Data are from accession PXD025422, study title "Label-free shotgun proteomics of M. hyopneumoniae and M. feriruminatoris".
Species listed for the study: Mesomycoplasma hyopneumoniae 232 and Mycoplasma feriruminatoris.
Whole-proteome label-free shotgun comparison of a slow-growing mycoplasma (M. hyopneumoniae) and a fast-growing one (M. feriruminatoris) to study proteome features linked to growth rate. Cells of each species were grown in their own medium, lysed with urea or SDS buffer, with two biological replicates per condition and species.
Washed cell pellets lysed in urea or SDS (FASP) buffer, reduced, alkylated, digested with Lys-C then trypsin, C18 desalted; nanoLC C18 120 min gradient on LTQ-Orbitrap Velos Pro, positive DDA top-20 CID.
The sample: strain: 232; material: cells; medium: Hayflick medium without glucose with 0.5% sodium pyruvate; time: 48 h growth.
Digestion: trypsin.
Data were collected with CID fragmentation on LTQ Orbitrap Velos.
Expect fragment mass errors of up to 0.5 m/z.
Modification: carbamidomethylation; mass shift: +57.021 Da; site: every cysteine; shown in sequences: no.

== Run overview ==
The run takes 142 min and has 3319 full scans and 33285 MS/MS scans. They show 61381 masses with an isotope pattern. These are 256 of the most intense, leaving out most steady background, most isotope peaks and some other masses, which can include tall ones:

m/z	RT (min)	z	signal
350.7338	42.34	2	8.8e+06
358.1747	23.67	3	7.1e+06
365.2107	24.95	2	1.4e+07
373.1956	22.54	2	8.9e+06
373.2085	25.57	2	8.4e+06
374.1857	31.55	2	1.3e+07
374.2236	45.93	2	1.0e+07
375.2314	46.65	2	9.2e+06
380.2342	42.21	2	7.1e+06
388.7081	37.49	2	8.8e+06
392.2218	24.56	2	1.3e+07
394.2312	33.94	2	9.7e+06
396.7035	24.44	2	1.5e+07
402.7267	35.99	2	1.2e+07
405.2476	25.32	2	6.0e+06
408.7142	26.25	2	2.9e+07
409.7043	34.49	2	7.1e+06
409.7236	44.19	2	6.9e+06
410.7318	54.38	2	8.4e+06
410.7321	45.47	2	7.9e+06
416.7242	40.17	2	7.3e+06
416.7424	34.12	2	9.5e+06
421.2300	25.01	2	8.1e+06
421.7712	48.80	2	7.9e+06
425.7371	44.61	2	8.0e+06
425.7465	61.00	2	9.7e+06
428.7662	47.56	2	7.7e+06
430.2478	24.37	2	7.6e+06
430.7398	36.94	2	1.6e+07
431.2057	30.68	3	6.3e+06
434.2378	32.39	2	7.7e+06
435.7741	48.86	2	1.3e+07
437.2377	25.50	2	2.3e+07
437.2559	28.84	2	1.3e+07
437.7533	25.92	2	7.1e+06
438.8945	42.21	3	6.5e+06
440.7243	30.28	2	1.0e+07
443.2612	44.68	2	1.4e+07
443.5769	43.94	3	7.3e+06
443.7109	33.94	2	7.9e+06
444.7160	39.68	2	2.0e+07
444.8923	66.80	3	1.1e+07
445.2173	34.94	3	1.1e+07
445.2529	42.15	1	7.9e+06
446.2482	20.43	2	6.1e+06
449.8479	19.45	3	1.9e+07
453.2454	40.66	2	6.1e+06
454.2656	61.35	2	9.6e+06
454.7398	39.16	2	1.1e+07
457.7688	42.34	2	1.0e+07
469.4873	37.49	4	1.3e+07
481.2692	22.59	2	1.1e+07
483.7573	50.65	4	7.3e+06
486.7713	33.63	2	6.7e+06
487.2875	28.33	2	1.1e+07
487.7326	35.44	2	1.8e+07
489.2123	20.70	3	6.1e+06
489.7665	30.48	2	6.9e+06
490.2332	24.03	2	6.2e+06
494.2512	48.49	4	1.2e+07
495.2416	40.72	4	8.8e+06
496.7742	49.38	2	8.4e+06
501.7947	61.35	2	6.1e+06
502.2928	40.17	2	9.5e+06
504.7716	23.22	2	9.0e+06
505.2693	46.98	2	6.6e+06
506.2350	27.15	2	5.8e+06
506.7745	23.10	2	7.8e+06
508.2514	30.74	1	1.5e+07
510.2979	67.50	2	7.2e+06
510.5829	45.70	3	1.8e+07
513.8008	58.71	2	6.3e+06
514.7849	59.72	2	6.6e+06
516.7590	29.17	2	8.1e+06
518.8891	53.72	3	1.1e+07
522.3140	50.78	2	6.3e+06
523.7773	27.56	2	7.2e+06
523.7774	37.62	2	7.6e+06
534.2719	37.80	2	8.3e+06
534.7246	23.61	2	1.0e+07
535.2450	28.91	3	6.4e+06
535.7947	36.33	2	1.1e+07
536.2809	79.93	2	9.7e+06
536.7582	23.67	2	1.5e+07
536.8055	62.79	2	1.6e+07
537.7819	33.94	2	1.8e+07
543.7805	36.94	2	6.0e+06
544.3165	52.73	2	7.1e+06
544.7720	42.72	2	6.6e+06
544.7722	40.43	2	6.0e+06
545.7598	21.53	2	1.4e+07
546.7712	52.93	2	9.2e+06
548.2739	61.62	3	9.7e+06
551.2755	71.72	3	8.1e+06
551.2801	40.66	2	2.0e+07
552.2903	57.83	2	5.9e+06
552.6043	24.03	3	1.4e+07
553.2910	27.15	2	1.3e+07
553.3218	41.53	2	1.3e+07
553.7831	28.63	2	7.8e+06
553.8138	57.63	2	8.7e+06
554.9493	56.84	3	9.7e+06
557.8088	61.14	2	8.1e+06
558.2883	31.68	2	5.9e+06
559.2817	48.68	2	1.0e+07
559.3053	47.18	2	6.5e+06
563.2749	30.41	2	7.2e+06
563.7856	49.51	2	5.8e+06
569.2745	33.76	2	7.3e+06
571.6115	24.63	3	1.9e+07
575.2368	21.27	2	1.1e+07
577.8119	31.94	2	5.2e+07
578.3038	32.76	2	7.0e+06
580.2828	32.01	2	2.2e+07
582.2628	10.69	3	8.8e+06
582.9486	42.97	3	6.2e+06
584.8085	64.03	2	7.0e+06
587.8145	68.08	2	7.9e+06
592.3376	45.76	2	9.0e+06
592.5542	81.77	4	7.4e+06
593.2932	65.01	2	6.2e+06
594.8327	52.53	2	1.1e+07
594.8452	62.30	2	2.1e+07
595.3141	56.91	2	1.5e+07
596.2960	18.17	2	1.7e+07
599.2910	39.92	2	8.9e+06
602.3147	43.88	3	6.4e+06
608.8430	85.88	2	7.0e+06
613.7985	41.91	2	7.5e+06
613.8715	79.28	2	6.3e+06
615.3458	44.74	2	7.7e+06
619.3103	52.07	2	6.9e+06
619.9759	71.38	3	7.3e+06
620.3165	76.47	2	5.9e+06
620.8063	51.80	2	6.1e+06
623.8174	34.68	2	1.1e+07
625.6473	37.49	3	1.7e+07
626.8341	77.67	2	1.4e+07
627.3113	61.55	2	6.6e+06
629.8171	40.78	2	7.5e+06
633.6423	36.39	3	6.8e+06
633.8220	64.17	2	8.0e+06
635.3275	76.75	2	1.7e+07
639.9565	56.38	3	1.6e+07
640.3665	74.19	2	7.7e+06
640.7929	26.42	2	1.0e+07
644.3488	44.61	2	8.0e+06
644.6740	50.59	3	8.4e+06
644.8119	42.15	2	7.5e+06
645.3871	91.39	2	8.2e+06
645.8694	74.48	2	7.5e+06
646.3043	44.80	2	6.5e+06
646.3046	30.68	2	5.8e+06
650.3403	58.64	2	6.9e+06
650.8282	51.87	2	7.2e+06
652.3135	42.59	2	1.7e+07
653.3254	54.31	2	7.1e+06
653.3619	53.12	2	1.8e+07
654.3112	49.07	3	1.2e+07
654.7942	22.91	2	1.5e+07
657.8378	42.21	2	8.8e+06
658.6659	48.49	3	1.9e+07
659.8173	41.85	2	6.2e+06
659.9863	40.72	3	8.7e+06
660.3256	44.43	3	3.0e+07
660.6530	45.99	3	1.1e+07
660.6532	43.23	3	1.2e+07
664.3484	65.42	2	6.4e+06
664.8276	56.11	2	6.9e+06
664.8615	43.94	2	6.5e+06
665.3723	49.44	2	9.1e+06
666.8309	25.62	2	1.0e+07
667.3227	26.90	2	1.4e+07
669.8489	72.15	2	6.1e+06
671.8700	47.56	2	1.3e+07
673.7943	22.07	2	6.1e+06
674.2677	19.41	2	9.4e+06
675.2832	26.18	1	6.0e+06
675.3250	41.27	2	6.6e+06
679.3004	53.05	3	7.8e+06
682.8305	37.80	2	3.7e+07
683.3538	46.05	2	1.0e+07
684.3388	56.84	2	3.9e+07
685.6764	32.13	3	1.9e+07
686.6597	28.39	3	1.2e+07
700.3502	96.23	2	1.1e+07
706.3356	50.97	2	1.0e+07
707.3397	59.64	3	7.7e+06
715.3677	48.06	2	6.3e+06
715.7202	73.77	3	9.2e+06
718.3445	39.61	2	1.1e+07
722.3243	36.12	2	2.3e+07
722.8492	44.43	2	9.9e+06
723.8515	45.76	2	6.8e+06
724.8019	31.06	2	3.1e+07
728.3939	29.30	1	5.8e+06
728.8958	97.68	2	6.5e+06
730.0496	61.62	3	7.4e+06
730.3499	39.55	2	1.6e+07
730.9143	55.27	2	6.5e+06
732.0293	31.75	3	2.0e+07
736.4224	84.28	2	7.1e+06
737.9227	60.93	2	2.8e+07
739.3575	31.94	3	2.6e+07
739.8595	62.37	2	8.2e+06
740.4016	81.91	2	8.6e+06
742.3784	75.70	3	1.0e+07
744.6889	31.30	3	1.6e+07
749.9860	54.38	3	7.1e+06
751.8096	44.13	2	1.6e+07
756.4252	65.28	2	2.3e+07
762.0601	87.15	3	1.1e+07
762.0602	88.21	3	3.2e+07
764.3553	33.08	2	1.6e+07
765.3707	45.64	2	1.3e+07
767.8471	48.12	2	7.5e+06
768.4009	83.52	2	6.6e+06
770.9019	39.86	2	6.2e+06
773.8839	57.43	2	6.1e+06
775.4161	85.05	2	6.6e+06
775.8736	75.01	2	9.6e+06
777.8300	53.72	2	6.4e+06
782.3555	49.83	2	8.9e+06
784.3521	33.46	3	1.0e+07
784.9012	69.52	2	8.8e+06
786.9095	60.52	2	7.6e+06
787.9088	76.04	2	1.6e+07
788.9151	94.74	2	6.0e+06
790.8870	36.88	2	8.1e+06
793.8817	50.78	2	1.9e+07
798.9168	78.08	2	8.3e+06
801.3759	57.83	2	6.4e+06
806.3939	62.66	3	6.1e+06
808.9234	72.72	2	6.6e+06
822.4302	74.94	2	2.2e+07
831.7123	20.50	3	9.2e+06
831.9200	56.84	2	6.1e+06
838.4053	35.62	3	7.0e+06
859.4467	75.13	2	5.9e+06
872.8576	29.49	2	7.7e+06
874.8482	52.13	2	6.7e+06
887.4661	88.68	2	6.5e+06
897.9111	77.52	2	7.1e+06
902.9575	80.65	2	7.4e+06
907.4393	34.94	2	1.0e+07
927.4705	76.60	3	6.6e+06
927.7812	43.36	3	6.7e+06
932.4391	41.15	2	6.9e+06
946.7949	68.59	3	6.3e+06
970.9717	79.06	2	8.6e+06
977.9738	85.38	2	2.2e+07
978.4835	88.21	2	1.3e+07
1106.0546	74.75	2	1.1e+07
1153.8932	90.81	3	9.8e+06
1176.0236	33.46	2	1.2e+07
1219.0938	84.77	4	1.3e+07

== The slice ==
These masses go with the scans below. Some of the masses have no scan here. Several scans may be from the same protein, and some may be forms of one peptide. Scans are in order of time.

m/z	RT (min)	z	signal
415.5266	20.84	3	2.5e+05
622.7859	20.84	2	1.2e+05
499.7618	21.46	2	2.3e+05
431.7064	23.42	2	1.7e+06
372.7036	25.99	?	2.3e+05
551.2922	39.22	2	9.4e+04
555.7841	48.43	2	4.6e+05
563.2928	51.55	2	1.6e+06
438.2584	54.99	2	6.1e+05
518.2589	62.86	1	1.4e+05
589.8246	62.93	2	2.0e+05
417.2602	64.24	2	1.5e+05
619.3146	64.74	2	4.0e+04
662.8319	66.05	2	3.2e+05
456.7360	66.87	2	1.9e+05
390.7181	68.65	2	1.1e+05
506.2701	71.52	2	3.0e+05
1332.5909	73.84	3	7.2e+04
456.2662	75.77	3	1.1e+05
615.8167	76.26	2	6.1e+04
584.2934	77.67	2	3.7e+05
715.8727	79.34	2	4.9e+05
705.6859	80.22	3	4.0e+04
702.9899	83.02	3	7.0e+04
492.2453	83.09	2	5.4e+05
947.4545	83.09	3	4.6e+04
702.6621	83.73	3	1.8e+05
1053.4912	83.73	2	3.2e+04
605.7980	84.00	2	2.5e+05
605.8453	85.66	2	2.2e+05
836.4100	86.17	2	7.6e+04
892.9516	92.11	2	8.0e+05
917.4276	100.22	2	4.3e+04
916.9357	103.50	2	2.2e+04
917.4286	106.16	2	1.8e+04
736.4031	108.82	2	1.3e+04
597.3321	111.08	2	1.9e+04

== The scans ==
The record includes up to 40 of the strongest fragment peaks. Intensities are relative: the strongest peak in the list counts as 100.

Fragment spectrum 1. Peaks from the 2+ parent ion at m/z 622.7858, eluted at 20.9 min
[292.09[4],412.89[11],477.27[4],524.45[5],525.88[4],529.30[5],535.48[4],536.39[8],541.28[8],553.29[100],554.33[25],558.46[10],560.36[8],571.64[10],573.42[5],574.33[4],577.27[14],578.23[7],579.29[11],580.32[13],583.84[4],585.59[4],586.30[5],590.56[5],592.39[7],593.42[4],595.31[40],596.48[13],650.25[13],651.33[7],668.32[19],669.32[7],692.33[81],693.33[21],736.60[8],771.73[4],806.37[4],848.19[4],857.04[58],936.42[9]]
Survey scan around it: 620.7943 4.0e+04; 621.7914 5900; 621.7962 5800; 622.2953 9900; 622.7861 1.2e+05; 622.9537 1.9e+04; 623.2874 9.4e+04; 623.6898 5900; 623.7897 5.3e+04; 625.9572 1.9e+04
Potential peptides:
#1 YQERN[+0.9840]GGYTR (99%)
Protein: Large ribosomal subunit protein bL17 (rplQ, Q601I8, Mesomycoplasma hyopneumoniae)
Explained peaks: y5 = 553.29, y6 = 668.32, y7^2+ = 412.89, y8^2+ = 477.27, y9^2+ = 541.28, b2 = 292.09, b4 = 577.27, b5 = 692.33, y6-18 = 650.25, y8-17 = 936.42, b4-17 = 560.36, y5 isotope = 554.33, y6 isotope = 669.32, b5 isotope = 693.33

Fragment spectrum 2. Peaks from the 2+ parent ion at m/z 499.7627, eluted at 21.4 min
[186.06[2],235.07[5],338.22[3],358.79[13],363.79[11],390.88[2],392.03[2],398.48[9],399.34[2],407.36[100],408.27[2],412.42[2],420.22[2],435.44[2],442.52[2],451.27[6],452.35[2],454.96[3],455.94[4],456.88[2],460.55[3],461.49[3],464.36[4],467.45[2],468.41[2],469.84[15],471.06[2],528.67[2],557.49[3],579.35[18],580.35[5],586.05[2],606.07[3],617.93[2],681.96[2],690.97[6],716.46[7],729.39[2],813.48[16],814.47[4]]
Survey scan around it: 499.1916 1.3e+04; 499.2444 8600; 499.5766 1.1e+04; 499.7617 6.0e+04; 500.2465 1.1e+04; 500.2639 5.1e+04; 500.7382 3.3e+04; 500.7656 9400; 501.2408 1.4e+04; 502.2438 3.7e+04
Potential peptides:
#1 ANPHQIYR (99%)
Protein: Large ribosomal subunit protein bL17 (rplQ, Q601I8, Mesomycoplasma hyopneumoniae)
Explained peaks: y2 = 338.22, y3 = 451.27, y4 = 579.35, y5 = 716.46, y5^2+ = 358.79, y6 = 813.48, y6^2+ = 407.36, y7^2+ = 464.36, b2 = 186.06, b4 = 420.22, y3 isotope = 452.35, y4 isotope = 580.35, y6 isotope = 814.47

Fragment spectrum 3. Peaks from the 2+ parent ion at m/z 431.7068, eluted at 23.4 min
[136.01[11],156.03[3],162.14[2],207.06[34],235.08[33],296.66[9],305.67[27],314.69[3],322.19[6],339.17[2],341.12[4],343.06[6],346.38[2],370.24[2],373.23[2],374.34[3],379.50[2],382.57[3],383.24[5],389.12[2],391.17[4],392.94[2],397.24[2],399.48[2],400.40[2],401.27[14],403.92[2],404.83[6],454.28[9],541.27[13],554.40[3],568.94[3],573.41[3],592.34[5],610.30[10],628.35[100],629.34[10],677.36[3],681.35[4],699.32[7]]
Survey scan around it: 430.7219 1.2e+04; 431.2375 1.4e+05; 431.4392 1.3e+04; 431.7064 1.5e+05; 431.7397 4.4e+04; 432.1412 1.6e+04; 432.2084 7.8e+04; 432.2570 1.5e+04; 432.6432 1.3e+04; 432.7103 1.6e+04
Potential peptides:
#1 YASSANLH (99%)
Explained peaks: y1 = 156.03, y3 = 383.24, y4 = 454.28, y5 = 541.27, y6 = 628.35, y6^2+ = 314.69, y7 = 699.32, b2 = 235.08, b3 = 322.19, y6-18 = 610.30, y6-18^2+ = 305.67, y7-18 = 681.35, b4-18 = 391.17, a2 = 207.06, y6 isotope = 629.34

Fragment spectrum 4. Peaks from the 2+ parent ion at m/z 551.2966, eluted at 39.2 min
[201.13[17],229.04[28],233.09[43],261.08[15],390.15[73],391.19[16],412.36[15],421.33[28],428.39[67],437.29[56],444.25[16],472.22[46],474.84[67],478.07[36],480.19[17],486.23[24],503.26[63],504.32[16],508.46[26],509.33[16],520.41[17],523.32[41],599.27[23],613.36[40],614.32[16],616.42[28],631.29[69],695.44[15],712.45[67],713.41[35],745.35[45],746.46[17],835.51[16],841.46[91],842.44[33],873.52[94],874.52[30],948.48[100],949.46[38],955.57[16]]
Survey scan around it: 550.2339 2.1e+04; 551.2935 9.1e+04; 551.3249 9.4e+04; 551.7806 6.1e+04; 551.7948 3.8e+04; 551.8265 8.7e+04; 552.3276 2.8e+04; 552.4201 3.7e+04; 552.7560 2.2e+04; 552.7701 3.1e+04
Potential peptides:
#1 VEQEILNEK (90%)
Protein: Lipoprotein (mhp466, Q600I9, Mesomycoplasma hyopneumoniae)
Explained peaks: y3 = 390.15, y4 = 503.26, y5 = 616.42, y6 = 745.35, y7 = 873.52, y7^2+ = 437.29, b2 = 229.04, b4 = 486.23, b5 = 599.27, b6 = 712.45, b8 = 955.57, b6-17 = 695.44, a2 = 201.13, y3 isotope = 391.19, y4 isotope = 504.32, b6 isotope = 713.41, y6 isotope = 746.46, y7 isotope = 874.52

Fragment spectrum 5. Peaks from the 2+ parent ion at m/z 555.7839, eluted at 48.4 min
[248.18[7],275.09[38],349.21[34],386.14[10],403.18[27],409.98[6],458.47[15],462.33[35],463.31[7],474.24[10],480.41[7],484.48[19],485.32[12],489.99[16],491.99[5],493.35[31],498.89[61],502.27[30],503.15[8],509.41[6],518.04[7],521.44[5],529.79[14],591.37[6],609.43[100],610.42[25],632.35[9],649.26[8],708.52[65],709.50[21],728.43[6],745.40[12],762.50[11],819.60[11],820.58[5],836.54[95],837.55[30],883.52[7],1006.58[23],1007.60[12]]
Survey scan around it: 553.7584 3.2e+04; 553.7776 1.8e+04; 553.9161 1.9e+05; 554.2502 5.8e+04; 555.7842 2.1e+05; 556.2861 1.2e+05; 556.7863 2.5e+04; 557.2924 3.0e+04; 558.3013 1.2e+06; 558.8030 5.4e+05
Potential peptides:
#1 NCQVFLTTK (99%)
Protein: Xaa-pro aminopeptidase (pepP, Q5ZZM7, Mesomycoplasma hyopneumoniae)
Explained peaks: y2 = 248.18, y3 = 349.21, y4 = 462.33, y5 = 609.43, y6 = 708.52, y7 = 836.54, y8^2+ = 498.89, b2 = 275.09, b3 = 403.18, b4 = 502.27, b5 = 649.26, b6 = 762.50, y5-18 = 591.37, y7-17 = 819.60, y7-18^2+ = 409.98, y8-18^2+ = 489.99, b3-17 = 386.14, b5-17 = 632.35, b6-17 = 745.40, a4 = 474.24, y4 isotope = 463.31, b4 isotope = 503.15, y5 isotope = 610.42, y6 isotope = 709.50, y7-17 isotope = 820.58, y7 isotope = 837.55

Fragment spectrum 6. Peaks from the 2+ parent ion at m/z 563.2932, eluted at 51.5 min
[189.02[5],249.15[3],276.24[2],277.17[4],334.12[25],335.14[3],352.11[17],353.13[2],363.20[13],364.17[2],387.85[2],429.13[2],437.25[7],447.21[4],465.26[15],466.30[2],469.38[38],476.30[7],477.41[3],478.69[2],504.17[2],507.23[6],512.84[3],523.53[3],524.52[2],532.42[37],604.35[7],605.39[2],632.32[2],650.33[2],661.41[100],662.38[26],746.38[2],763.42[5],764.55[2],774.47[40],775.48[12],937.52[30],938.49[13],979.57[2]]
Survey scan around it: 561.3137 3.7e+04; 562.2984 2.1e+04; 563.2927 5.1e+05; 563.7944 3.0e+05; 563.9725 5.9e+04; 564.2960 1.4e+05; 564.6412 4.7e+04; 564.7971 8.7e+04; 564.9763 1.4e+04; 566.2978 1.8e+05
Potential peptides:
#1 TSYLGQISEK (99%)
Protein: Xaa-pro aminopeptidase (pepP, Q5ZZM7, Mesomycoplasma hyopneumoniae)
Explained peaks: y2 = 276.24, y3 = 363.20, y4 = 476.30, y5 = 604.35, y6 = 661.41, y7 = 774.47, y8 = 937.52, y8^2+ = 469.38, y9^2+ = 512.84, b2 = 189.02, b3 = 352.11, b4 = 465.26, b6 = 650.33, b7 = 763.42, b9 = 979.57, b3-18 = 334.12, b4-18 = 447.21, b6-18 = 632.32, b7-17 = 746.38, a4 = 437.25, b3 isotope = 353.13, y3 isotope = 364.17, b4 isotope = 466.30, y4 isotope = 477.41, y5 isotope = 605.39, y6 isotope = 662.38, b7 isotope = 764.55, y7 isotope = 775.48, y8 isotope = 938.49

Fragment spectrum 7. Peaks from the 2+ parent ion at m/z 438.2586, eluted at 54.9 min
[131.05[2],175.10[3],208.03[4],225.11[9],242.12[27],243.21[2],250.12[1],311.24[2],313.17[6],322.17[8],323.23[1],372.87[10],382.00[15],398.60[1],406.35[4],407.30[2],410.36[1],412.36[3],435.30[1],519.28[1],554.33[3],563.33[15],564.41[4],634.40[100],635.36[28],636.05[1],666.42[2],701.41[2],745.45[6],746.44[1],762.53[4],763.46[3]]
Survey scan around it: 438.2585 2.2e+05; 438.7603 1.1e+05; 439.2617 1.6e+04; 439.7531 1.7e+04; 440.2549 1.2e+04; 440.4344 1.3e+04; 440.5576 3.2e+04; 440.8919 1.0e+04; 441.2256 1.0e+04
Potential peptides:
#1 LQAQLFR (99%)
Protein: Xaa-pro aminopeptidase (pepP, Q5ZZM7, Mesomycoplasma hyopneumoniae)
Explained peaks: y1 = 175.10, y2 = 322.17, y3 = 435.30, y4 = 563.33, y5 = 634.40, y6 = 762.53, y6^2+ = 382.00, b2 = 242.12, b3 = 313.17, b5 = 554.33, b6 = 701.41, y6-17 = 745.45, b2-17 = 225.11, y4 isotope = 564.41, y5 isotope = 635.36, y6-17 isotope = 746.44

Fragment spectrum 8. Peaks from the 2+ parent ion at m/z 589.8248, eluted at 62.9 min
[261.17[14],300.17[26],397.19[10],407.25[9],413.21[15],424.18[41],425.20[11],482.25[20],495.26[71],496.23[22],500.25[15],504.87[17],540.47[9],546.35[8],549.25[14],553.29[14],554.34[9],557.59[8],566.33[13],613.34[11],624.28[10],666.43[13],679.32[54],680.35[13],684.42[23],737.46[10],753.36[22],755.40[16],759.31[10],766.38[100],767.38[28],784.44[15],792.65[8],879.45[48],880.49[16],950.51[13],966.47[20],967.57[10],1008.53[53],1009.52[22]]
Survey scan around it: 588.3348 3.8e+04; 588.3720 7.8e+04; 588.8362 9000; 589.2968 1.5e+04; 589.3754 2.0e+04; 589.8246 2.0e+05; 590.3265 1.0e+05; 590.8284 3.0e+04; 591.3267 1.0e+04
Potential peptides:
#1 AVEISLAAYNK (99%)
Protein: Xaa-pro aminopeptidase (pepP, Q5ZZM7, Mesomycoplasma hyopneumoniae)
Explained peaks: y2 = 261.17, y3 = 424.18, y4 = 495.26, y5 = 566.33, y6 = 679.32, y7 = 766.38, y8 = 879.45, y9 = 1008.53, y9^2+ = 504.87, b3 = 300.17, b4 = 413.21, b5 = 500.25, b6 = 613.34, b7 = 684.42, b8 = 755.40, y5-17 = 549.25, b5-18 = 482.25, b7-18 = 666.43, b8-18 = 737.46, y3 isotope = 425.20, y4 isotope = 496.23, y6 isotope = 680.35, y7 isotope = 767.38, y8 isotope = 880.49, y9 isotope = 1009.52

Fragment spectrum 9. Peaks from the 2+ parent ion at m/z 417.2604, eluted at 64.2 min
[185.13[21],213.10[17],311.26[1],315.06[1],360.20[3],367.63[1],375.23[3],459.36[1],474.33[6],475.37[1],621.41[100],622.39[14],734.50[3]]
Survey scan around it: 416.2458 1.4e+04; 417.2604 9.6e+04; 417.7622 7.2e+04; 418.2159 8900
Potential peptides:
#1 VIFVIDK (98%)
Explained peaks: y3 = 375.23, y4 = 474.33, y5 = 621.41, y6 = 734.50, b2 = 213.10, b3 = 360.20, b4 = 459.36, a2 = 185.13, y4 isotope = 475.37, y5 isotope = 622.39

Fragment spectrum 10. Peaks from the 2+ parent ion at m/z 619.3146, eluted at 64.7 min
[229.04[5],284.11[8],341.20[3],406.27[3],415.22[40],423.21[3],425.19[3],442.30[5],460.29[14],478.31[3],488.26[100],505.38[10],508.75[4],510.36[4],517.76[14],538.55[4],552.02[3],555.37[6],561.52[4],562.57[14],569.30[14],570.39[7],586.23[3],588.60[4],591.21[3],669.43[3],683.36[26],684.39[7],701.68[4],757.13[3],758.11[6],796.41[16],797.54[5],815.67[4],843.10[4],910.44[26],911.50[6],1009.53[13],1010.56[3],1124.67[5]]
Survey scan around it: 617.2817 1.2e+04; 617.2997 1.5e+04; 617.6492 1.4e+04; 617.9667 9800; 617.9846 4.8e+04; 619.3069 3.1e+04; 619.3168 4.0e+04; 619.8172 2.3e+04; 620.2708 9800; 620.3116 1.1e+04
Potential peptides:
#1 IDVNLNYQMK (99%)
Protein: Xaa-pro aminopeptidase (pepP, Q5ZZM7, Mesomycoplasma hyopneumoniae)
Explained peaks: y3 = 406.27, y4 = 569.30, y5 = 683.36, y6 = 796.41, y7 = 910.44, y8 = 1009.53, y8^2+ = 505.38, y9 = 1124.67, y9^2+ = 562.57, b2 = 229.04, b4 = 442.30, b5 = 555.37, b6 = 669.43, b4-17 = 425.19, y4 isotope = 570.39, y5 isotope = 684.39, y6 isotope = 797.54, y7 isotope = 911.50, y8 isotope = 1010.56

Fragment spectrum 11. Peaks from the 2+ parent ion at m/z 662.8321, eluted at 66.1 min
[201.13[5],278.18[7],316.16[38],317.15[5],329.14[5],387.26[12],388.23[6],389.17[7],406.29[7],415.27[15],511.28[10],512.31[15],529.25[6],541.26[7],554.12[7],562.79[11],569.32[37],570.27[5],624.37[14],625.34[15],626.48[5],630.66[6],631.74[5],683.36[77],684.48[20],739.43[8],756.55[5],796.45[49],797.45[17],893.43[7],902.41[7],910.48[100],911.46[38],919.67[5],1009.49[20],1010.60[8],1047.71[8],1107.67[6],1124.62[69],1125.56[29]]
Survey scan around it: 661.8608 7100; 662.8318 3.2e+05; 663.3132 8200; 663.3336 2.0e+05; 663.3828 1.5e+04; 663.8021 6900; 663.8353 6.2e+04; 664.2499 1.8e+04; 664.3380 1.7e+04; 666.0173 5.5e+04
Compared with scan 10, this peptide measures about 87.03 Da heavier. The peaks in common include scan 10's y3, y4, y5, y6, y7, y8, y9 and y9^2+. Shifted by that mass: that scan's b2 to 316.16 (b3 here), b4 to 529.25 (b5 here), b6 to 756.55 (b7 here).
Potential peptides:
#1 SIDVNLNYQMK (99%)
Protein: Xaa-pro aminopeptidase (pepP, Q5ZZM7, Mesomycoplasma hyopneumoniae)
Explained peaks: y2 = 278.18, y3 = 406.29, y4 = 569.32, y5 = 683.36, y6 = 796.45, y7 = 910.48, y8 = 1009.49, y9 = 1124.62, y9^2+ = 562.79, b2 = 201.13, b3 = 316.16, b4 = 415.27, b5 = 529.25, b7 = 756.55, b8 = 919.67, b9 = 1047.71, y3-17 = 389.17, y7-17 = 893.43, y9-17 = 1107.67, b5-18 = 511.28, b5-17 = 512.31, b6-18 = 624.37, b6-17 = 625.34, b7-17 = 739.43, b8-17 = 902.41, a4 = 387.26, y4 isotope = 570.27, b6-17 isotope = 626.48, y5 isotope = 684.48, y6 isotope = 797.45, y7 isotope = 911.46, y8 isotope = 1010.60, y9 isotope = 1125.56

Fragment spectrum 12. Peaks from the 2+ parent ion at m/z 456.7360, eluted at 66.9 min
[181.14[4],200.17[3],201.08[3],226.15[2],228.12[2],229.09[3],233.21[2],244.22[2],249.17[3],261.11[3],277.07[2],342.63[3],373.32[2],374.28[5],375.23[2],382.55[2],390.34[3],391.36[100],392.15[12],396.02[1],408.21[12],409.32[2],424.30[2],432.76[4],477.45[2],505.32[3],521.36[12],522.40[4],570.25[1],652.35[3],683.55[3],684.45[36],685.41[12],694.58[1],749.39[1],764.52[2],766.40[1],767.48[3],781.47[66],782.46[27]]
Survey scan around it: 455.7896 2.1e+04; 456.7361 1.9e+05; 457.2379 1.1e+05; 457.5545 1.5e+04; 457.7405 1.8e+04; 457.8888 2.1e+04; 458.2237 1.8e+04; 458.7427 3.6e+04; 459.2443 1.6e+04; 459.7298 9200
Potential peptides:
#1 MPYLFNK (99%)
Protein: Large ribosomal subunit protein bL17 (rplQ, Q601I8, Mesomycoplasma hyopneumoniae)
Explained peaks: y2 = 261.11, y3 = 408.21, y4 = 521.36, y5 = 684.45, y5^2+ = 342.63, y6 = 781.47, y6^2+ = 391.36, b2 = 229.09, b3 = 392.15, b4 = 505.32, b5 = 652.35, b6 = 766.40, y3-18 = 390.34, b3-18 = 374.28, a2 = 201.08, y3 isotope = 409.32, y4 isotope = 522.40, y5 isotope = 685.41, y6 isotope = 782.46

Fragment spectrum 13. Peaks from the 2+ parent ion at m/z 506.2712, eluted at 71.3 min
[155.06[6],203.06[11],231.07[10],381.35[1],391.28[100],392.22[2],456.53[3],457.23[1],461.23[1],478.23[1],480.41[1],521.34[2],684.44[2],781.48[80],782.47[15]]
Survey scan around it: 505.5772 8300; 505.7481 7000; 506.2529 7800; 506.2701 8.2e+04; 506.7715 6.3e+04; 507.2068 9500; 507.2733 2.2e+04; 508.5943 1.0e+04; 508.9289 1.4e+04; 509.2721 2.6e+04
Against scan 12, the neutral mass is about 99.07 Da heavier. Shared peaks include that scan's y4, y6 and y6^2+.
Potential peptides:
#1 VMPYLFNK (95%)
Protein: Large ribosomal subunit protein bL17 (rplQ, Q601I8, Mesomycoplasma hyopneumoniae)
Explained peaks: y4 = 521.34, y6 = 781.48, y6^2+ = 391.28, y7^2+ = 456.53, b2 = 231.07, a2 = 203.06, y6 isotope = 782.47

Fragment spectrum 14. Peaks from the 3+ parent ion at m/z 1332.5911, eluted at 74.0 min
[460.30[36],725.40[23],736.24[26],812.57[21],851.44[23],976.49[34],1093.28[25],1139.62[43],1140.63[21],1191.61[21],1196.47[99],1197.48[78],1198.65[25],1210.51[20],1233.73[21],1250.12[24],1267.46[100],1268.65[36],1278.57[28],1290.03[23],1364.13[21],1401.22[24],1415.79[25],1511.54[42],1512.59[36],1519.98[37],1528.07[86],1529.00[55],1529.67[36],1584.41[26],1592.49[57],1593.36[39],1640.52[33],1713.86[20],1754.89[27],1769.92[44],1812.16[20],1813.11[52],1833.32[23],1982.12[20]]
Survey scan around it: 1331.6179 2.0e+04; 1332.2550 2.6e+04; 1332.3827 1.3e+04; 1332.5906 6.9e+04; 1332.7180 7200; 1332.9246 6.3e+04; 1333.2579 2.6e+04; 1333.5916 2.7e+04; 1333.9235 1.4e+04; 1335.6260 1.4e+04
Potential peptides:
#1 SLIQQEIKPENTDENLEDEEEDEAGYCSLENPEK at M+1 (70%)
#2 SLIQQEIKPEN[+0.9840]TDENLEDEEEDEAGYCSLENPEK (10%)
#3 SLIQQEIKPENTDEN[+0.9840]LEDEEEDEAGYCSLENPEK (5%)
Protein: Lipoprotein (mhp466, Q600I9, Mesomycoplasma hyopneumoniae)
Explained peaks for the first candidate: y8 = 976.49, y9 = 1139.62, y10 = 1196.47, y11 = 1267.46, y13 = 1511.54, y14 = 1640.52, y15 = 1769.92, y21^2+ = 1250.12, y26^2+ = 1528.07, y27^2+ = 1592.49, b7 = 812.57, b17 = 1982.12, b30^2+ = 1754.89, b31^2+ = 1812.16, b21-18^2+ = 1233.73, y9 isotope = 1140.63, y10 isotope = 1197.48, y11 isotope = 1268.65, y13 isotope = 1512.59

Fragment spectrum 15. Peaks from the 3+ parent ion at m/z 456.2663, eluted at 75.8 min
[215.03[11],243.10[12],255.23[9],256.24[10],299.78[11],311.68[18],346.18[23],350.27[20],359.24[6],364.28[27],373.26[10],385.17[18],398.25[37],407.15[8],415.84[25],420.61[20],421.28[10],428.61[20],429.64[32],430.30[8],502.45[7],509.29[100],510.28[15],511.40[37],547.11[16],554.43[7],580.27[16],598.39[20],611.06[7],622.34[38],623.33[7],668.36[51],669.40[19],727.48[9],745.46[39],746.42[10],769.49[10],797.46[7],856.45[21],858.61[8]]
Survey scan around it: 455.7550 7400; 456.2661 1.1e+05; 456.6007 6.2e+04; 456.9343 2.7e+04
Potential peptides:
#1 RQILSFLYAQK (99%)
Protein: Large ribosomal subunit protein bL17 (rplQ, Q601I8, Mesomycoplasma hyopneumoniae)
Explained peaks: y3 = 346.18, y4 = 509.29, y4^2+ = 255.23, y5 = 622.34, y5^2+ = 311.68, y6 = 769.49, y6^2+ = 385.17, y7 = 856.45, y7^2+ = 428.61, b3 = 398.25, b4^2+ = 256.24, b5 = 598.39, b5^2+ = 299.78, b6 = 745.46, b6^2+ = 373.26, b7 = 858.61, b7^2+ = 429.64, b9^2+ = 547.11, b10^2+ = 611.06, b6-18^2+ = 364.28, b8-18^2+ = 502.45, b8^2+ or b4 = 511.40, y4 isotope = 510.28, y5 isotope = 623.33, b6 isotope = 746.42

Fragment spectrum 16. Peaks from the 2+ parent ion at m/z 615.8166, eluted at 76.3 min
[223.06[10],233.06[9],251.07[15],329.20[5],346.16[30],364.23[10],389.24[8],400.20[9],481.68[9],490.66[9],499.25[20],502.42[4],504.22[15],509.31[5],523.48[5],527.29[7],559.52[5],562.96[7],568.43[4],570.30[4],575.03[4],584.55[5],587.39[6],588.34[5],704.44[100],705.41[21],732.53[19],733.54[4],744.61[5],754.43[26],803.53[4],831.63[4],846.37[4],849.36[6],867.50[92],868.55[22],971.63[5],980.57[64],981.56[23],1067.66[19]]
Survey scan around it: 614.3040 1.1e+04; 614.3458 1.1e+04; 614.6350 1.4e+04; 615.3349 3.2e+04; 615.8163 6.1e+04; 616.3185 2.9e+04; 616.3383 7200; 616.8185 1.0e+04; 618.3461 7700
Potential peptides:
#1 YSLYSIDLEK (99%)
Protein: Lipoprotein (mhp466, Q600I9, Mesomycoplasma hyopneumoniae)
Explained peaks: y3 = 389.24, y4 = 504.22, y6 = 704.44, y7 = 867.50, y8 = 980.57, y8^2+ = 490.66, y9 = 1067.66, b2 = 251.07, b3 = 364.23, b4 = 527.29, b2-18 = 233.06, b3-18 = 346.16, b4-18 = 509.31, a2 = 223.06, a4 = 499.25, y6 isotope = 705.41, y7 isotope = 868.55, y8 isotope = 981.56

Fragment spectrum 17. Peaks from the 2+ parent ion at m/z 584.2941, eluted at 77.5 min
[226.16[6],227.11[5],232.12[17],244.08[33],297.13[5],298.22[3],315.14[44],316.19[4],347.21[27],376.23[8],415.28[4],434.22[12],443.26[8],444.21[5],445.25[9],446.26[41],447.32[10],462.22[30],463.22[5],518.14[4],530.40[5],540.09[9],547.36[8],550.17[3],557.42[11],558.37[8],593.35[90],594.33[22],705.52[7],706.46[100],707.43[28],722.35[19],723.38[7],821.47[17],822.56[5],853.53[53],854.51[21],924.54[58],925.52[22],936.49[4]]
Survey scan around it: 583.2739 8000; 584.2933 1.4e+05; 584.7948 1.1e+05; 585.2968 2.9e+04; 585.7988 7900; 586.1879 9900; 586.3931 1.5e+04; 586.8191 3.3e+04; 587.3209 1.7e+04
Potential peptides:
#1 DQAFLFVDGR (99%)
Protein: Xaa-pro aminopeptidase (pepP, Q5ZZM7, Mesomycoplasma hyopneumoniae)
Explained peaks: y2 = 232.12, y3 = 347.21, y4 = 446.26, y5 = 593.35, y6 = 706.46, y7 = 853.53, y8 = 924.54, b2 = 244.08, b3 = 315.14, b4 = 462.22, b6 = 722.35, b7 = 821.47, b8 = 936.49, b2-18 = 226.16, b3-18 = 297.13, b4-17 = 445.25, b5-18 = 557.42, a4 = 434.22, a5 = 547.36, y4 isotope = 447.32, b4 isotope = 463.22, y5 isotope = 594.33, y6 isotope = 707.43, b6 isotope = 723.38, b7 isotope = 822.56, y7 isotope = 854.51, y8 isotope = 925.52

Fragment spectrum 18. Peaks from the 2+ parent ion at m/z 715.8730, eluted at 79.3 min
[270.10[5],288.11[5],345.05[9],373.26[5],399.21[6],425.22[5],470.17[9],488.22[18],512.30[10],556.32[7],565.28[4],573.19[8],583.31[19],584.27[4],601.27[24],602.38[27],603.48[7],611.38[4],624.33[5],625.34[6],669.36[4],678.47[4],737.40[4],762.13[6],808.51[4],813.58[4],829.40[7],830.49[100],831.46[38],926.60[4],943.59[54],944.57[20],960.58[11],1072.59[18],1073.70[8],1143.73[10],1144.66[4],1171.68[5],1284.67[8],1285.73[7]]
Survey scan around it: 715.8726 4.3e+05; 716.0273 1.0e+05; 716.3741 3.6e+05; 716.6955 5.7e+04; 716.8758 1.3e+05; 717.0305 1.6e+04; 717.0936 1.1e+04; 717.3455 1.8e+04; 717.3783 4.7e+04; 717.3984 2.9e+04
Potential peptides:
#1 ASEAEILDNDLLK (99%)
Protein: Xaa-pro aminopeptidase (pepP, Q5ZZM7, Mesomycoplasma hyopneumoniae)
Explained peaks: y3 = 373.26, y5 = 602.38, y7 = 830.49, y8 = 943.59, y9 = 1072.59, y10 = 1143.73, b3 = 288.11, b5 = 488.22, b6 = 601.27, b8 = 829.40, b11 = 1171.68, b12 = 1284.67, y7-17 = 813.58, b3-18 = 270.10, b5-18 = 470.17, b6-18 = 583.31, y5 isotope = 603.48, y7 isotope = 831.46, y8 isotope = 944.57, y9 isotope = 1073.70, y10 isotope = 1144.66, b12 isotope = 1285.73

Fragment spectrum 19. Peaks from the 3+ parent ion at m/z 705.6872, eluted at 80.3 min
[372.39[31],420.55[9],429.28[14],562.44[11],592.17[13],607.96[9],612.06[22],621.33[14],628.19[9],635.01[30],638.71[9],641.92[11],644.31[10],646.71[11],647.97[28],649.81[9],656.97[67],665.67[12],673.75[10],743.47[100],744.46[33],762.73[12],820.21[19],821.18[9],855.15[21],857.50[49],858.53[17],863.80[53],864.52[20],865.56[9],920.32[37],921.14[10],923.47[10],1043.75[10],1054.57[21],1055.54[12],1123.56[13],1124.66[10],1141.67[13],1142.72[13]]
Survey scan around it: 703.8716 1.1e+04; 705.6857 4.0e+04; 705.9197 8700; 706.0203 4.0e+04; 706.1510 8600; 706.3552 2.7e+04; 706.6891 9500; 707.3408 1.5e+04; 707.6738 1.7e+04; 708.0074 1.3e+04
Potential peptides:
#1 EFISDVHLMSVNPEEQIK (99%)
Protein: Ribulose-phosphate 3-epimerase (FEF30_01180, A0ABD4SXS7, Mesomycoplasma hyopneumoniae)
Explained peaks: y6 = 743.47, y7 = 857.50, y7^2+ = 429.28, y9 = 1043.75, y11^2+ = 644.31, y13^2+ = 762.73, y14^2+ = 820.21, y15^2+ = 863.80, y16^2+ = 920.32, b5 = 592.17, b15^2+ = 864.52, b8-18 = 923.47, b9-18 = 1054.57, y6^2+ or b3-18 = 372.39, y6 isotope = 744.46, y7 isotope = 858.53, b9-18 isotope = 1055.54

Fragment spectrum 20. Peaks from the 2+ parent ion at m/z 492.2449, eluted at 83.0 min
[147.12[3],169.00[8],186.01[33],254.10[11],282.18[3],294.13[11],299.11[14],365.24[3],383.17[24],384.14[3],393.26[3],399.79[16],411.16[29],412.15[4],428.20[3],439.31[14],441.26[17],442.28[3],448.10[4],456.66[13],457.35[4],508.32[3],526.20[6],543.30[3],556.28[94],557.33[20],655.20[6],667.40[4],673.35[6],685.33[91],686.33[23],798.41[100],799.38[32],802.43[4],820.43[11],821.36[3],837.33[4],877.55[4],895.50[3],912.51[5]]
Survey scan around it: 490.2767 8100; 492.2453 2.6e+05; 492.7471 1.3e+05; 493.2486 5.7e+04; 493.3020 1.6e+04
Potential peptides:
#1 ANLEDFFK (99%)
Protein: Xaa-pro aminopeptidase (pepP, Q5ZZM7, Mesomycoplasma hyopneumoniae)
Explained peaks: y1 = 147.12, y2 = 294.13, y3 = 441.26, y4 = 556.28, y5 = 685.33, y6 = 798.41, y6^2+ = 399.79, y7 = 912.51, y7^2+ = 456.66, b2 = 186.01, b3 = 299.11, b4 = 428.20, b5 = 543.30, b7 = 837.33, y5-18 = 667.40, y7-17 = 895.50, b2-17 = 169.00, b3-17 = 282.18, b4-17 = 411.16, b5-17 = 526.20, b6-17 = 673.35, b7-17 = 820.43, b4-17 isotope = 412.15, y3 isotope = 442.28, y4 isotope = 557.33, y5 isotope = 686.33, y6 isotope = 799.38, b7-17 isotope = 821.36

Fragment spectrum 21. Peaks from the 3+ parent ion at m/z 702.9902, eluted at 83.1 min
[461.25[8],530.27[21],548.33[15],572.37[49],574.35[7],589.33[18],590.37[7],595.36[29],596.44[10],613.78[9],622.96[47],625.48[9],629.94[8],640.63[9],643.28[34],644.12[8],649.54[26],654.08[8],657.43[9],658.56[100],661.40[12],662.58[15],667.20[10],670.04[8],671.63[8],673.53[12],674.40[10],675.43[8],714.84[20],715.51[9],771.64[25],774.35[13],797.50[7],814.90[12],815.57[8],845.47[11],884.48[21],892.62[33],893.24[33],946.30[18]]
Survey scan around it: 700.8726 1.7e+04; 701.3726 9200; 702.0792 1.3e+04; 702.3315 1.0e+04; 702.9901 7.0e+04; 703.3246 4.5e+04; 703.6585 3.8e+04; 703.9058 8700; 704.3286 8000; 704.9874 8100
Potential peptides:
#1 ESFDSIIATGSN[+0.9840]SAMPHWR (95%)
Protein: Xaa-pro aminopeptidase (pepP, Q5ZZM7, Mesomycoplasma hyopneumoniae)
Explained peaks: y4 = 595.36, y6 = 797.50, y7 = 884.48, y10^2+ = 572.37, y11^2+ = 622.96, y12^2+ = 658.56, y13^2+ = 714.84, y14^2+ = 771.64, y15^2+ = 814.90, b4-18 = 461.25, b7-18 = 774.35, b8-18 = 845.47, y4 isotope = 596.44

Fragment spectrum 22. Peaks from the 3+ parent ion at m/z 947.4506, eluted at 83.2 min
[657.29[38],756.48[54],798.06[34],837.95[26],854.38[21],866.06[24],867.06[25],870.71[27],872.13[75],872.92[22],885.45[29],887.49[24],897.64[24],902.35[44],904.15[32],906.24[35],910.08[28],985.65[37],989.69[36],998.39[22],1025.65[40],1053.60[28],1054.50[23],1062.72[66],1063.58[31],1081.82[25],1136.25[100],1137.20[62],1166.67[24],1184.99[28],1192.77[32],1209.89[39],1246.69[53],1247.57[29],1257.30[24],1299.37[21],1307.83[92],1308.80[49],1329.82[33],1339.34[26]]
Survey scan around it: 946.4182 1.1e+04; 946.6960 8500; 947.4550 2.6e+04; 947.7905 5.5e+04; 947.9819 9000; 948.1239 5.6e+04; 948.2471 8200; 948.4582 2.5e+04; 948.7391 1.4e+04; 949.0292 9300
Potential peptides:
#1 ILTEIFHQALYHQSQESYNDFEK (90%)
Protein: Lipoprotein (mhp466, Q600I9, Mesomycoplasma hyopneumoniae)
Explained peaks: y7 = 902.35, y10 = 1246.69, y12^2+ = 756.48, y13^2+ = 837.95, y17^2+ = 1062.72, y18^2+ = 1136.25, y19^2+ = 1192.77, y20^2+ = 1257.30, y21^2+ = 1307.83, y21^3+ = 872.13, y22^3+ = 910.08, b7 = 854.38, b9 = 1053.60, b10 = 1166.67, b11 = 1329.82, b13^2+ = 798.06, b20^2+ = 1209.89, y7-17 or y14-18^2+ = 885.45, b9 isotope = 1054.50, y10 isotope = 1247.57

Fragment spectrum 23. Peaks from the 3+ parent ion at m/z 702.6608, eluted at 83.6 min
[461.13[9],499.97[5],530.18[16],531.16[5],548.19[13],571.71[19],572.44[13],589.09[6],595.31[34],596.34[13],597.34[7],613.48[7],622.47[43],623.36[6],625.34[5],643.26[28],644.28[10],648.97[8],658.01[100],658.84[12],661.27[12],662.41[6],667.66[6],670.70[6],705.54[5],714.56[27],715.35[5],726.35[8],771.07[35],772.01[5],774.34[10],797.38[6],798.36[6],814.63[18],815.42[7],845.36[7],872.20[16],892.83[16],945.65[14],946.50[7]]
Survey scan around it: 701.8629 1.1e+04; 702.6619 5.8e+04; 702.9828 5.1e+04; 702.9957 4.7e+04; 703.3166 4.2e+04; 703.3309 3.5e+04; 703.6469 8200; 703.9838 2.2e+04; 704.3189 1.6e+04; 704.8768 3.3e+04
Against scan 21, this peptide measures about 0.99 Da lighter. Shared peaks include scan 21's y4, y6, y11^2+, y13^2+ and y15^2+.
Potential peptides:
#1 ESFDSIIATGSNSAMPHWR (99%)
Protein: Xaa-pro aminopeptidase (pepP, Q5ZZM7, Mesomycoplasma hyopneumoniae)
Explained peaks: y4 = 595.31, y5 = 726.35, y6 = 797.38, y10^2+ = 571.71, y11^2+ = 622.47, y12^2+ = 658.01, y13^2+ = 714.56, y14^2+ = 771.07, y15^2+ = 814.63, y16^2+ = 872.20, y17^2+ = 945.65, y12-18^2+ = 648.97, b4-18 = 461.13, b5-18 = 548.19, b6-18 = 661.27, b7-18 = 774.34, b8-18 = 845.36, y4 isotope = 596.34, b6-18 isotope = 662.41

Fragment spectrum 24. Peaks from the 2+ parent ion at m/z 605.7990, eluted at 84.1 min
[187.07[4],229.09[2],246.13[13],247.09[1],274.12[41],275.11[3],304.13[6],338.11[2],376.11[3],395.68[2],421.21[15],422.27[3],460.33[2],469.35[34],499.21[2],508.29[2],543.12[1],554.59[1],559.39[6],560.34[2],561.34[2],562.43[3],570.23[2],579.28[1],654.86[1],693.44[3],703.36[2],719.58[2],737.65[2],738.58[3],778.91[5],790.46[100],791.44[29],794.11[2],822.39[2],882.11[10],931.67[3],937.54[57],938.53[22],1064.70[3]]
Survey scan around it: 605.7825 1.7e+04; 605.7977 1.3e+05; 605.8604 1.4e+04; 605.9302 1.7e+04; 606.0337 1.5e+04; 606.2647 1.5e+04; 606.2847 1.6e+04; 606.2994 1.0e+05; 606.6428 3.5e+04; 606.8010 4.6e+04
Potential peptides:
#1 SWFPNADFVK (99%)
Protein: Xaa-pro aminopeptidase (pepP, Q5ZZM7, Mesomycoplasma hyopneumoniae)
Explained peaks: y4 = 508.29, y6 = 693.44, y7 = 790.46, y7^2+ = 395.68, y8 = 937.54, y8^2+ = 469.35, b2 = 274.12, b3 = 421.21, b6 = 703.36, b9 = 1064.70, y8-18^2+ = 460.33, a2 or y2 = 246.13, b3 isotope = 422.27, y7 isotope = 791.44, y8 isotope = 938.53

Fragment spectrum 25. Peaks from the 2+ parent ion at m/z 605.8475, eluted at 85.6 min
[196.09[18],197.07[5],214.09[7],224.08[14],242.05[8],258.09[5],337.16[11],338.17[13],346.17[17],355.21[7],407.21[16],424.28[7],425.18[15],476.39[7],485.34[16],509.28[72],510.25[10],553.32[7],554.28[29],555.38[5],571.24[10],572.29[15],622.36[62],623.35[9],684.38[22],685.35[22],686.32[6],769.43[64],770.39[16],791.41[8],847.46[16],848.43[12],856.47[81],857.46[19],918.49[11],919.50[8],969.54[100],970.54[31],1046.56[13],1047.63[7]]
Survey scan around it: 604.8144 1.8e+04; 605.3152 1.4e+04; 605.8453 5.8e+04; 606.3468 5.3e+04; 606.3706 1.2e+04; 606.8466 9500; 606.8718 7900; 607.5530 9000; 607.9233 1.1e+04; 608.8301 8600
Against scan 15, this peptide measures about 156.10 Da lighter. Shared peaks include that scan's y3, y4, y5, y6 and y7. Shifted by that mass: scan 15's b3 to 242.05 (b2 here).
Potential peptides:
#1 QILSFLYAQK (99%)
Protein: Large ribosomal subunit protein bL17 (rplQ, Q601I8, Mesomycoplasma hyopneumoniae)
Explained peaks: y3 = 346.17, y4 = 509.28, y5 = 622.36, y6 = 769.43, y7 = 856.47, y8 = 969.54, y8^2+ = 485.34, b2 = 242.05, b3 = 355.21, y2-17 = 258.09, y8-18^2+ = 476.39, b2-18 = 224.08, b3-18 = 337.16, b3-17 = 338.17, b4-18 = 424.28, b4-17 = 425.18, b5-18 = 571.24, b5-17 = 572.29, b6-18 = 684.38, b7-18 = 847.46, b8-18 = 918.49, b9-18 = 1046.56, a2 = 214.09, y4 isotope = 510.25, y5 isotope = 623.35, y6 isotope = 770.39, y7 isotope = 857.46, y8 isotope = 970.54

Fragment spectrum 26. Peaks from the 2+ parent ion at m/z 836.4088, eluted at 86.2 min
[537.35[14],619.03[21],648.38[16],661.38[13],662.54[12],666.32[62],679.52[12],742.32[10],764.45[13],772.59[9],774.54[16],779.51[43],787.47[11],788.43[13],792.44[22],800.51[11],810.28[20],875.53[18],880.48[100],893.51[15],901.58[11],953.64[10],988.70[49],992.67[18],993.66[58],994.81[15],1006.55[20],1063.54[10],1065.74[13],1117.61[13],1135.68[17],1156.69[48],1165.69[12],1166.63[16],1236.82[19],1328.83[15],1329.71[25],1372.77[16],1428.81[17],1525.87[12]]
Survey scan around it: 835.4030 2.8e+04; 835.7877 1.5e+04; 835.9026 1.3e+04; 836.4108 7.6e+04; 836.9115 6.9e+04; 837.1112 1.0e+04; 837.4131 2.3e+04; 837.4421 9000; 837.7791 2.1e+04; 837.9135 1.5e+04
Potential peptides:
#1 GIESEYLTIEQFDK (99%)
Protein: Xaa-pro aminopeptidase (pepP, Q5ZZM7, Mesomycoplasma hyopneumoniae)
Explained peaks: y4 = 537.35, y5 = 666.32, y6 = 779.51, y7 = 880.48, y8 = 993.66, y9 = 1156.69, y11 = 1372.77, b7 = 792.44, b8 = 893.51, b9 = 1006.55, b10 = 1135.68, b13 = 1525.87, y5-18 = 648.38, b6-18 = 661.38, b7-18 = 774.54, b8-18 = 875.53, b10-18 = 1117.61, a7 = 764.45, y8 isotope = 994.81

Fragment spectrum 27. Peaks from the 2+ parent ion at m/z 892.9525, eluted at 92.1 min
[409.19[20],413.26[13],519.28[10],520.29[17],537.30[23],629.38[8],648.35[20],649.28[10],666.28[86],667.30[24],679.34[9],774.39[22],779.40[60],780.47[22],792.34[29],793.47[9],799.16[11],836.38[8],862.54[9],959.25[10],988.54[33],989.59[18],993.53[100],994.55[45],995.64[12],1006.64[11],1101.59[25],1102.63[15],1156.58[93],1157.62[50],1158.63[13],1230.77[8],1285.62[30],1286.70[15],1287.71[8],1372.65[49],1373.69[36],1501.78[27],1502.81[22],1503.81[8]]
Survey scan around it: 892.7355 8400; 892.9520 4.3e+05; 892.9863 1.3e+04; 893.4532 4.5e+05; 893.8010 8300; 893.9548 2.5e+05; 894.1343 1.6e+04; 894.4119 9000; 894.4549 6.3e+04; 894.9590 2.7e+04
Compared with scan 26, this peptide measures about 113.09 Da heavier. Shared peaks include scan 26's y4, y5, y6, y8, y9 and y11. Shifted by that mass: scan 26's b8 to 1006.64 (b9 here).
Potential peptides:
#1 IGIESEYLTIEQFDK (99%)
Protein: Xaa-pro aminopeptidase (pepP, Q5ZZM7, Mesomycoplasma hyopneumoniae)
Explained peaks: y3 = 409.19, y4 = 537.30, y5 = 666.28, y6 = 779.40, y8 = 993.53, y9 = 1156.58, y10 = 1285.62, y11 = 1372.65, y12 = 1501.78, y14^2+ = 836.38, b4 = 413.26, b6 = 629.38, b7 = 792.34, b9 = 1006.64, y4-18 = 519.28, y4-17 = 520.29, y5-18 = 648.35, b7-18 = 774.39, b9-18 = 988.54, b10-18 = 1101.59, y5 isotope = 667.30, y6 isotope = 780.47, b7 isotope = 793.47, b9-18 isotope = 989.59, y8 isotope = 994.55, b10-18 isotope = 1102.63, y9 isotope = 1157.62, y10 isotope = 1286.70, y11 isotope = 1373.69, y12 isotope = 1502.81

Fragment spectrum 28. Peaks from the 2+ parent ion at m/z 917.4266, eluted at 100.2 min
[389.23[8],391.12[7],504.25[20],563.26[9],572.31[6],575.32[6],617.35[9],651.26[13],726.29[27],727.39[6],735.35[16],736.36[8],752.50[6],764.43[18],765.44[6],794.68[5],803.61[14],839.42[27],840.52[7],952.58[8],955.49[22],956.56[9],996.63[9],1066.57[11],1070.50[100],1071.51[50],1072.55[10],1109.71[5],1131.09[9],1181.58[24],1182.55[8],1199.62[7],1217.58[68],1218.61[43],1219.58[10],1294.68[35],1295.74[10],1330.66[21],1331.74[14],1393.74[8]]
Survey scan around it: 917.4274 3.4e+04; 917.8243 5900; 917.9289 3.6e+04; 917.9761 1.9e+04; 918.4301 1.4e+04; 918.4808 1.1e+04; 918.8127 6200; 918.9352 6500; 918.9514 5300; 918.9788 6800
Potential peptides:
#1 IDFGALFN[+0.9840]GYCADITR (98%)
Protein: Xaa-pro aminopeptidase (pepP, Q5ZZM7, Mesomycoplasma hyopneumoniae)
Explained peaks: y3 = 389.23, y5 = 575.32, y6 = 735.35, y8 = 955.49, y9 = 1070.50, y10 = 1217.58, y14^2+ = 803.61, b6 = 617.35, b7 = 764.43, y10-18 = 1199.62, b5 or y4 = 504.25, y11 or b12 = 1330.66, y6 isotope = 736.36, b7 isotope = 765.44, y8 isotope = 956.56, y9 isotope = 1071.51, y10 isotope = 1218.61

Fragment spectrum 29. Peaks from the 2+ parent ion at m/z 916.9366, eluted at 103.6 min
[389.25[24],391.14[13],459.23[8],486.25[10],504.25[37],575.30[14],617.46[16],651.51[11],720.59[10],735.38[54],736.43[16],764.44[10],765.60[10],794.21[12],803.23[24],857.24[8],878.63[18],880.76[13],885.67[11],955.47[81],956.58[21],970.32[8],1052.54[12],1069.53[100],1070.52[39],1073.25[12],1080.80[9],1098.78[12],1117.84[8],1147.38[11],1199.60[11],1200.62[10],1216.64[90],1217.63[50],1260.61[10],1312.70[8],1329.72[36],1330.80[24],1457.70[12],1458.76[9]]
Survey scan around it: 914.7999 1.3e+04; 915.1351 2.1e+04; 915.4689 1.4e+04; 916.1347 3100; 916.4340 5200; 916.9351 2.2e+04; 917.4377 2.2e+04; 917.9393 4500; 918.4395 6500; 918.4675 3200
Against scan 28, the neutral mass is about 0.98 Da lighter. The peaks in common include that scan's b6, b7, y3, y5, y6, y8 and y14^2+.
Potential peptides:
#1 IDFGALFNGYCADITR (99%)
Protein: Xaa-pro aminopeptidase (pepP, Q5ZZM7, Mesomycoplasma hyopneumoniae)
Explained peaks: y3 = 389.25, y5 = 575.30, y6 = 735.38, y8 = 955.47, y9 = 1069.53, y10 = 1216.64, y11 = 1329.72, y13 = 1457.70, y14^2+ = 803.23, b6 = 617.46, b7 = 764.44, b8 = 878.63, b10 = 1098.78, y9-17 = 1052.54, y10-17 = 1199.60, y13-18^2+ = 720.59, b5-18 or y4-18 = 486.25, y4 or b5 = 504.25, b12-17 or y11-17 = 1312.70, y8 isotope = 956.58, y9 isotope = 1070.52, y10-17 isotope = 1200.62, y10 isotope = 1217.63, y11 isotope = 1330.80, y13 isotope = 1458.76

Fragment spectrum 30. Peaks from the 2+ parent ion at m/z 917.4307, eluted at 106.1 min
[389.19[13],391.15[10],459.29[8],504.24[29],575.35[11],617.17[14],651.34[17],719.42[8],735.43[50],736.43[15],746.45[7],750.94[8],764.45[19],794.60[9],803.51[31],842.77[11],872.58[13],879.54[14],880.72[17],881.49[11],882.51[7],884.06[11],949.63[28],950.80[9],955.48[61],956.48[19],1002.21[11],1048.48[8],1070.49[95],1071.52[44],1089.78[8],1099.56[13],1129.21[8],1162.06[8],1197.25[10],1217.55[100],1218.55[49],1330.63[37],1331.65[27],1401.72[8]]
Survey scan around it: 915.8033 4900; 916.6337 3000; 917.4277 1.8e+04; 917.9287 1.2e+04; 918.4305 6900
The same precursor as scan 28, but 6 min later. Shared peaks include that scan's b7, y3, y5, y6, y8, y9, y10 and y14^2+.
Potential peptides:
#1 IDFGALFN[+0.9840]GYCADITR (99%)
Protein: Xaa-pro aminopeptidase (pepP, Q5ZZM7, Mesomycoplasma hyopneumoniae)
Explained peaks: y3 = 389.19, y5 = 575.35, y6 = 735.43, y8 = 955.48, y9 = 1070.49, y10 = 1217.55, y11 = 1330.63, y12 = 1401.72, y14^2+ = 803.51, b7 = 764.45, b8 = 879.54, b10 = 1099.56, y14-18^2+ = 794.60, b7-18 = 746.45, b5 or y4 = 504.24, y8 isotope = 956.48, y9 isotope = 1071.52, y10 isotope = 1218.55, y11 isotope = 1331.65

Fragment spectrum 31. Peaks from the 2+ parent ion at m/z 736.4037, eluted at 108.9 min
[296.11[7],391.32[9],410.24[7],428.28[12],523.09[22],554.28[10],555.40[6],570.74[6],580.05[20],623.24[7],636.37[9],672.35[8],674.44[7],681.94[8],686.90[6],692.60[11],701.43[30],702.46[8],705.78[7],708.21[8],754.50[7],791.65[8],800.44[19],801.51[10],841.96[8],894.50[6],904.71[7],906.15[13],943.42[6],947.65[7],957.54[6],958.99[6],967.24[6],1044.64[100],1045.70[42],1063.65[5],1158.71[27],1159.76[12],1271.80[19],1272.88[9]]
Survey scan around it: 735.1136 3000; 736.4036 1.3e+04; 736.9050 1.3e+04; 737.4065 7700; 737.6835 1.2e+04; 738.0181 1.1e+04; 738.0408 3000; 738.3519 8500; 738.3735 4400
Potential peptides:
#1 VTLNPFVFYFPK (99%)
Protein: Lipoprotein (mhp466, Q600I9, Mesomycoplasma hyopneumoniae)
Explained peaks: y3 = 391.32, y4 = 554.28, y5 = 701.43, y6 = 800.44, y7 = 947.65, y8 = 1044.64, y8^2+ = 523.09, y9 = 1158.71, y9^2+ = 580.05, y10 = 1271.80, y10^2+ = 636.37, y11^2+ = 686.90, b4 = 428.28, b6 = 672.35, b3-18 = 296.11, b4-18 = 410.24, b7-17 = 754.50, b9-18 = 1063.65, y5 isotope = 702.46, y6 isotope = 801.51, y8 isotope = 1045.70, y9 isotope = 1159.76, y10 isotope = 1272.88

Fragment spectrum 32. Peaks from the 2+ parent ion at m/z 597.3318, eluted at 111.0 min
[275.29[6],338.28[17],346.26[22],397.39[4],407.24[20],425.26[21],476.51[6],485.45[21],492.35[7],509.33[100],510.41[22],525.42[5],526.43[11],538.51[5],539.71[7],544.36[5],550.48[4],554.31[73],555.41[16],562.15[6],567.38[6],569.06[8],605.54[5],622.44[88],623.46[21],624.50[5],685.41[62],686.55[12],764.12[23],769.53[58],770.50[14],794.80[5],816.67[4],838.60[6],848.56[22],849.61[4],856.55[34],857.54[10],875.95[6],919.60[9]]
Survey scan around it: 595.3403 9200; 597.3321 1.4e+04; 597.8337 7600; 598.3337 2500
Compared with scan 25, the neutral mass is about 17.03 Da lighter. The peaks in common include scan 25's y3, y4, y5, y6, y7 and y8^2+. Shifted by that mass: scan 25's b3 to 338.28.
Potential peptides:
#1 [-17.0265]-QILSFLYAQK (99%)
Protein: Large ribosomal subunit protein bL17 (rplQ, Q601I8, Mesomycoplasma hyopneumoniae)
Explained peaks: y2 = 275.29, y3 = 346.26, y4 = 509.33, y5 = 622.44, y6 = 769.53, y7 = 856.55, y8^2+ = 485.45, b3 = 338.28, b4 = 425.26, b6 = 685.41, b7 = 848.56, b8 = 919.60, y4-17 = 492.35, y5-17 = 605.54, y7-18 = 838.60, b4-18 = 407.24, b5-18 = 554.31, a4 = 397.39, a5 = 544.36, y4 isotope = 510.41, b5-18 isotope = 555.41, y5 isotope = 623.46, b6 isotope = 686.55, y6 isotope = 770.50, b7 isotope = 849.61, y7 isotope = 857.54

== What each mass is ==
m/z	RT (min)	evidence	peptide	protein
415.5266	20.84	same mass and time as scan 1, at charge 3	YQERN[+0.9840]GGYTR	rplQ
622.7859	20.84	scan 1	YQERN[+0.9840]GGYTR	rplQ
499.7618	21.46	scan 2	ANPHQIYR	rplQ
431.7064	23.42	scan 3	YASSANLH	-
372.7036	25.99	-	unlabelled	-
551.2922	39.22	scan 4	VEQEILNEK	mhp466
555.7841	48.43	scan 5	NCQVFLTTK	pepP
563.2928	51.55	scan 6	TSYLGQISEK	pepP
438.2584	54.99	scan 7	LQAQLFR	pepP
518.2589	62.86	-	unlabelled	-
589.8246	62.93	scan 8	AVEISLAAYNK	pepP
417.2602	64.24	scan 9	VIFVIDK	-
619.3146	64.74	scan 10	IDVNLNYQMK	pepP
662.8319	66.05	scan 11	SIDVNLNYQMK	pepP
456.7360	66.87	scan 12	MPYLFNK	rplQ
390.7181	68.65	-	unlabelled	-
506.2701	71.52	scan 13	VMPYLFNK	rplQ
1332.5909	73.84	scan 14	SLIQQEIKPENTDENLEDEEEDEAGYCSLENPEK at M+1 (modification uncertain)	mhp466
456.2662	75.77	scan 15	RQILSFLYAQK	rplQ
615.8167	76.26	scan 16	YSLYSIDLEK	mhp466
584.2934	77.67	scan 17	DQAFLFVDGR	pepP
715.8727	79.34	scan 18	ASEAEILDNDLLK	pepP
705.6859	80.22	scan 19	EFISDVHLMSVNPEEQIK	Ribulose-phosphate 3-epimerase (A0ABD4SXS7)
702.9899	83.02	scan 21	ESFDSIIATGSN[+0.9840]SAMPHWR	pepP
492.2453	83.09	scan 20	ANLEDFFK	pepP
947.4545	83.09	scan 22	ILTEIFHQALYHQSQESYNDFEK	mhp466
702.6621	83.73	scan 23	ESFDSIIATGSNSAMPHWR	pepP
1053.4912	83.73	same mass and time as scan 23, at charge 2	ESFDSIIATGSNSAMPHWR	pepP
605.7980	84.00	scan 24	SWFPNADFVK	pepP
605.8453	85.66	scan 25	QILSFLYAQK	rplQ
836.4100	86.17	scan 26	GIESEYLTIEQFDK	pepP
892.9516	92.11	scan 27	IGIESEYLTIEQFDK	pepP
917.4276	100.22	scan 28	IDFGALFN[+0.9840]GYCADITR	pepP
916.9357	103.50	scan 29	IDFGALFNGYCADITR	pepP
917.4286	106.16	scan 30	IDFGALFN[+0.9840]GYCADITR	pepP
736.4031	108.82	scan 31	VTLNPFVFYFPK	mhp466
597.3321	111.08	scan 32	[-17.0265]-QILSFLYAQK	rplQ

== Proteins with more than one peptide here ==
- Scans 1, 2, 12, 13, 15, 25 and 32: 6 peptides of Large ribosomal subunit protein bL17 (rplQ, Q601I8, Mesomycoplasma hyopneumoniae). These scans cover residues 2-9, 62-72, 79-86 and 91-100 of its 120 residues.
- Scans 4, 14, 16, 22 and 31: 5 peptides of Lipoprotein (mhp466, Q600I9, Mesomycoplasma hyopneumoniae). These scans cover residues 257-290, 365-373, 401-410, 624-635 and 644-666 of its 687 residues.
- Scans 5, 6, 7, 8, 10, 11, 17, 18, 20, 21, 23, 24, 26, 27, 28, 29 and 30: 14 peptides of Xaa-pro aminopeptidase (pepP, Q5ZZM7, Mesomycoplasma hyopneumoniae). These scans cover residues 44-53, 64-80, 87-101, 104-120, 134-144, 157-167 and 174-231 of its 345 residues.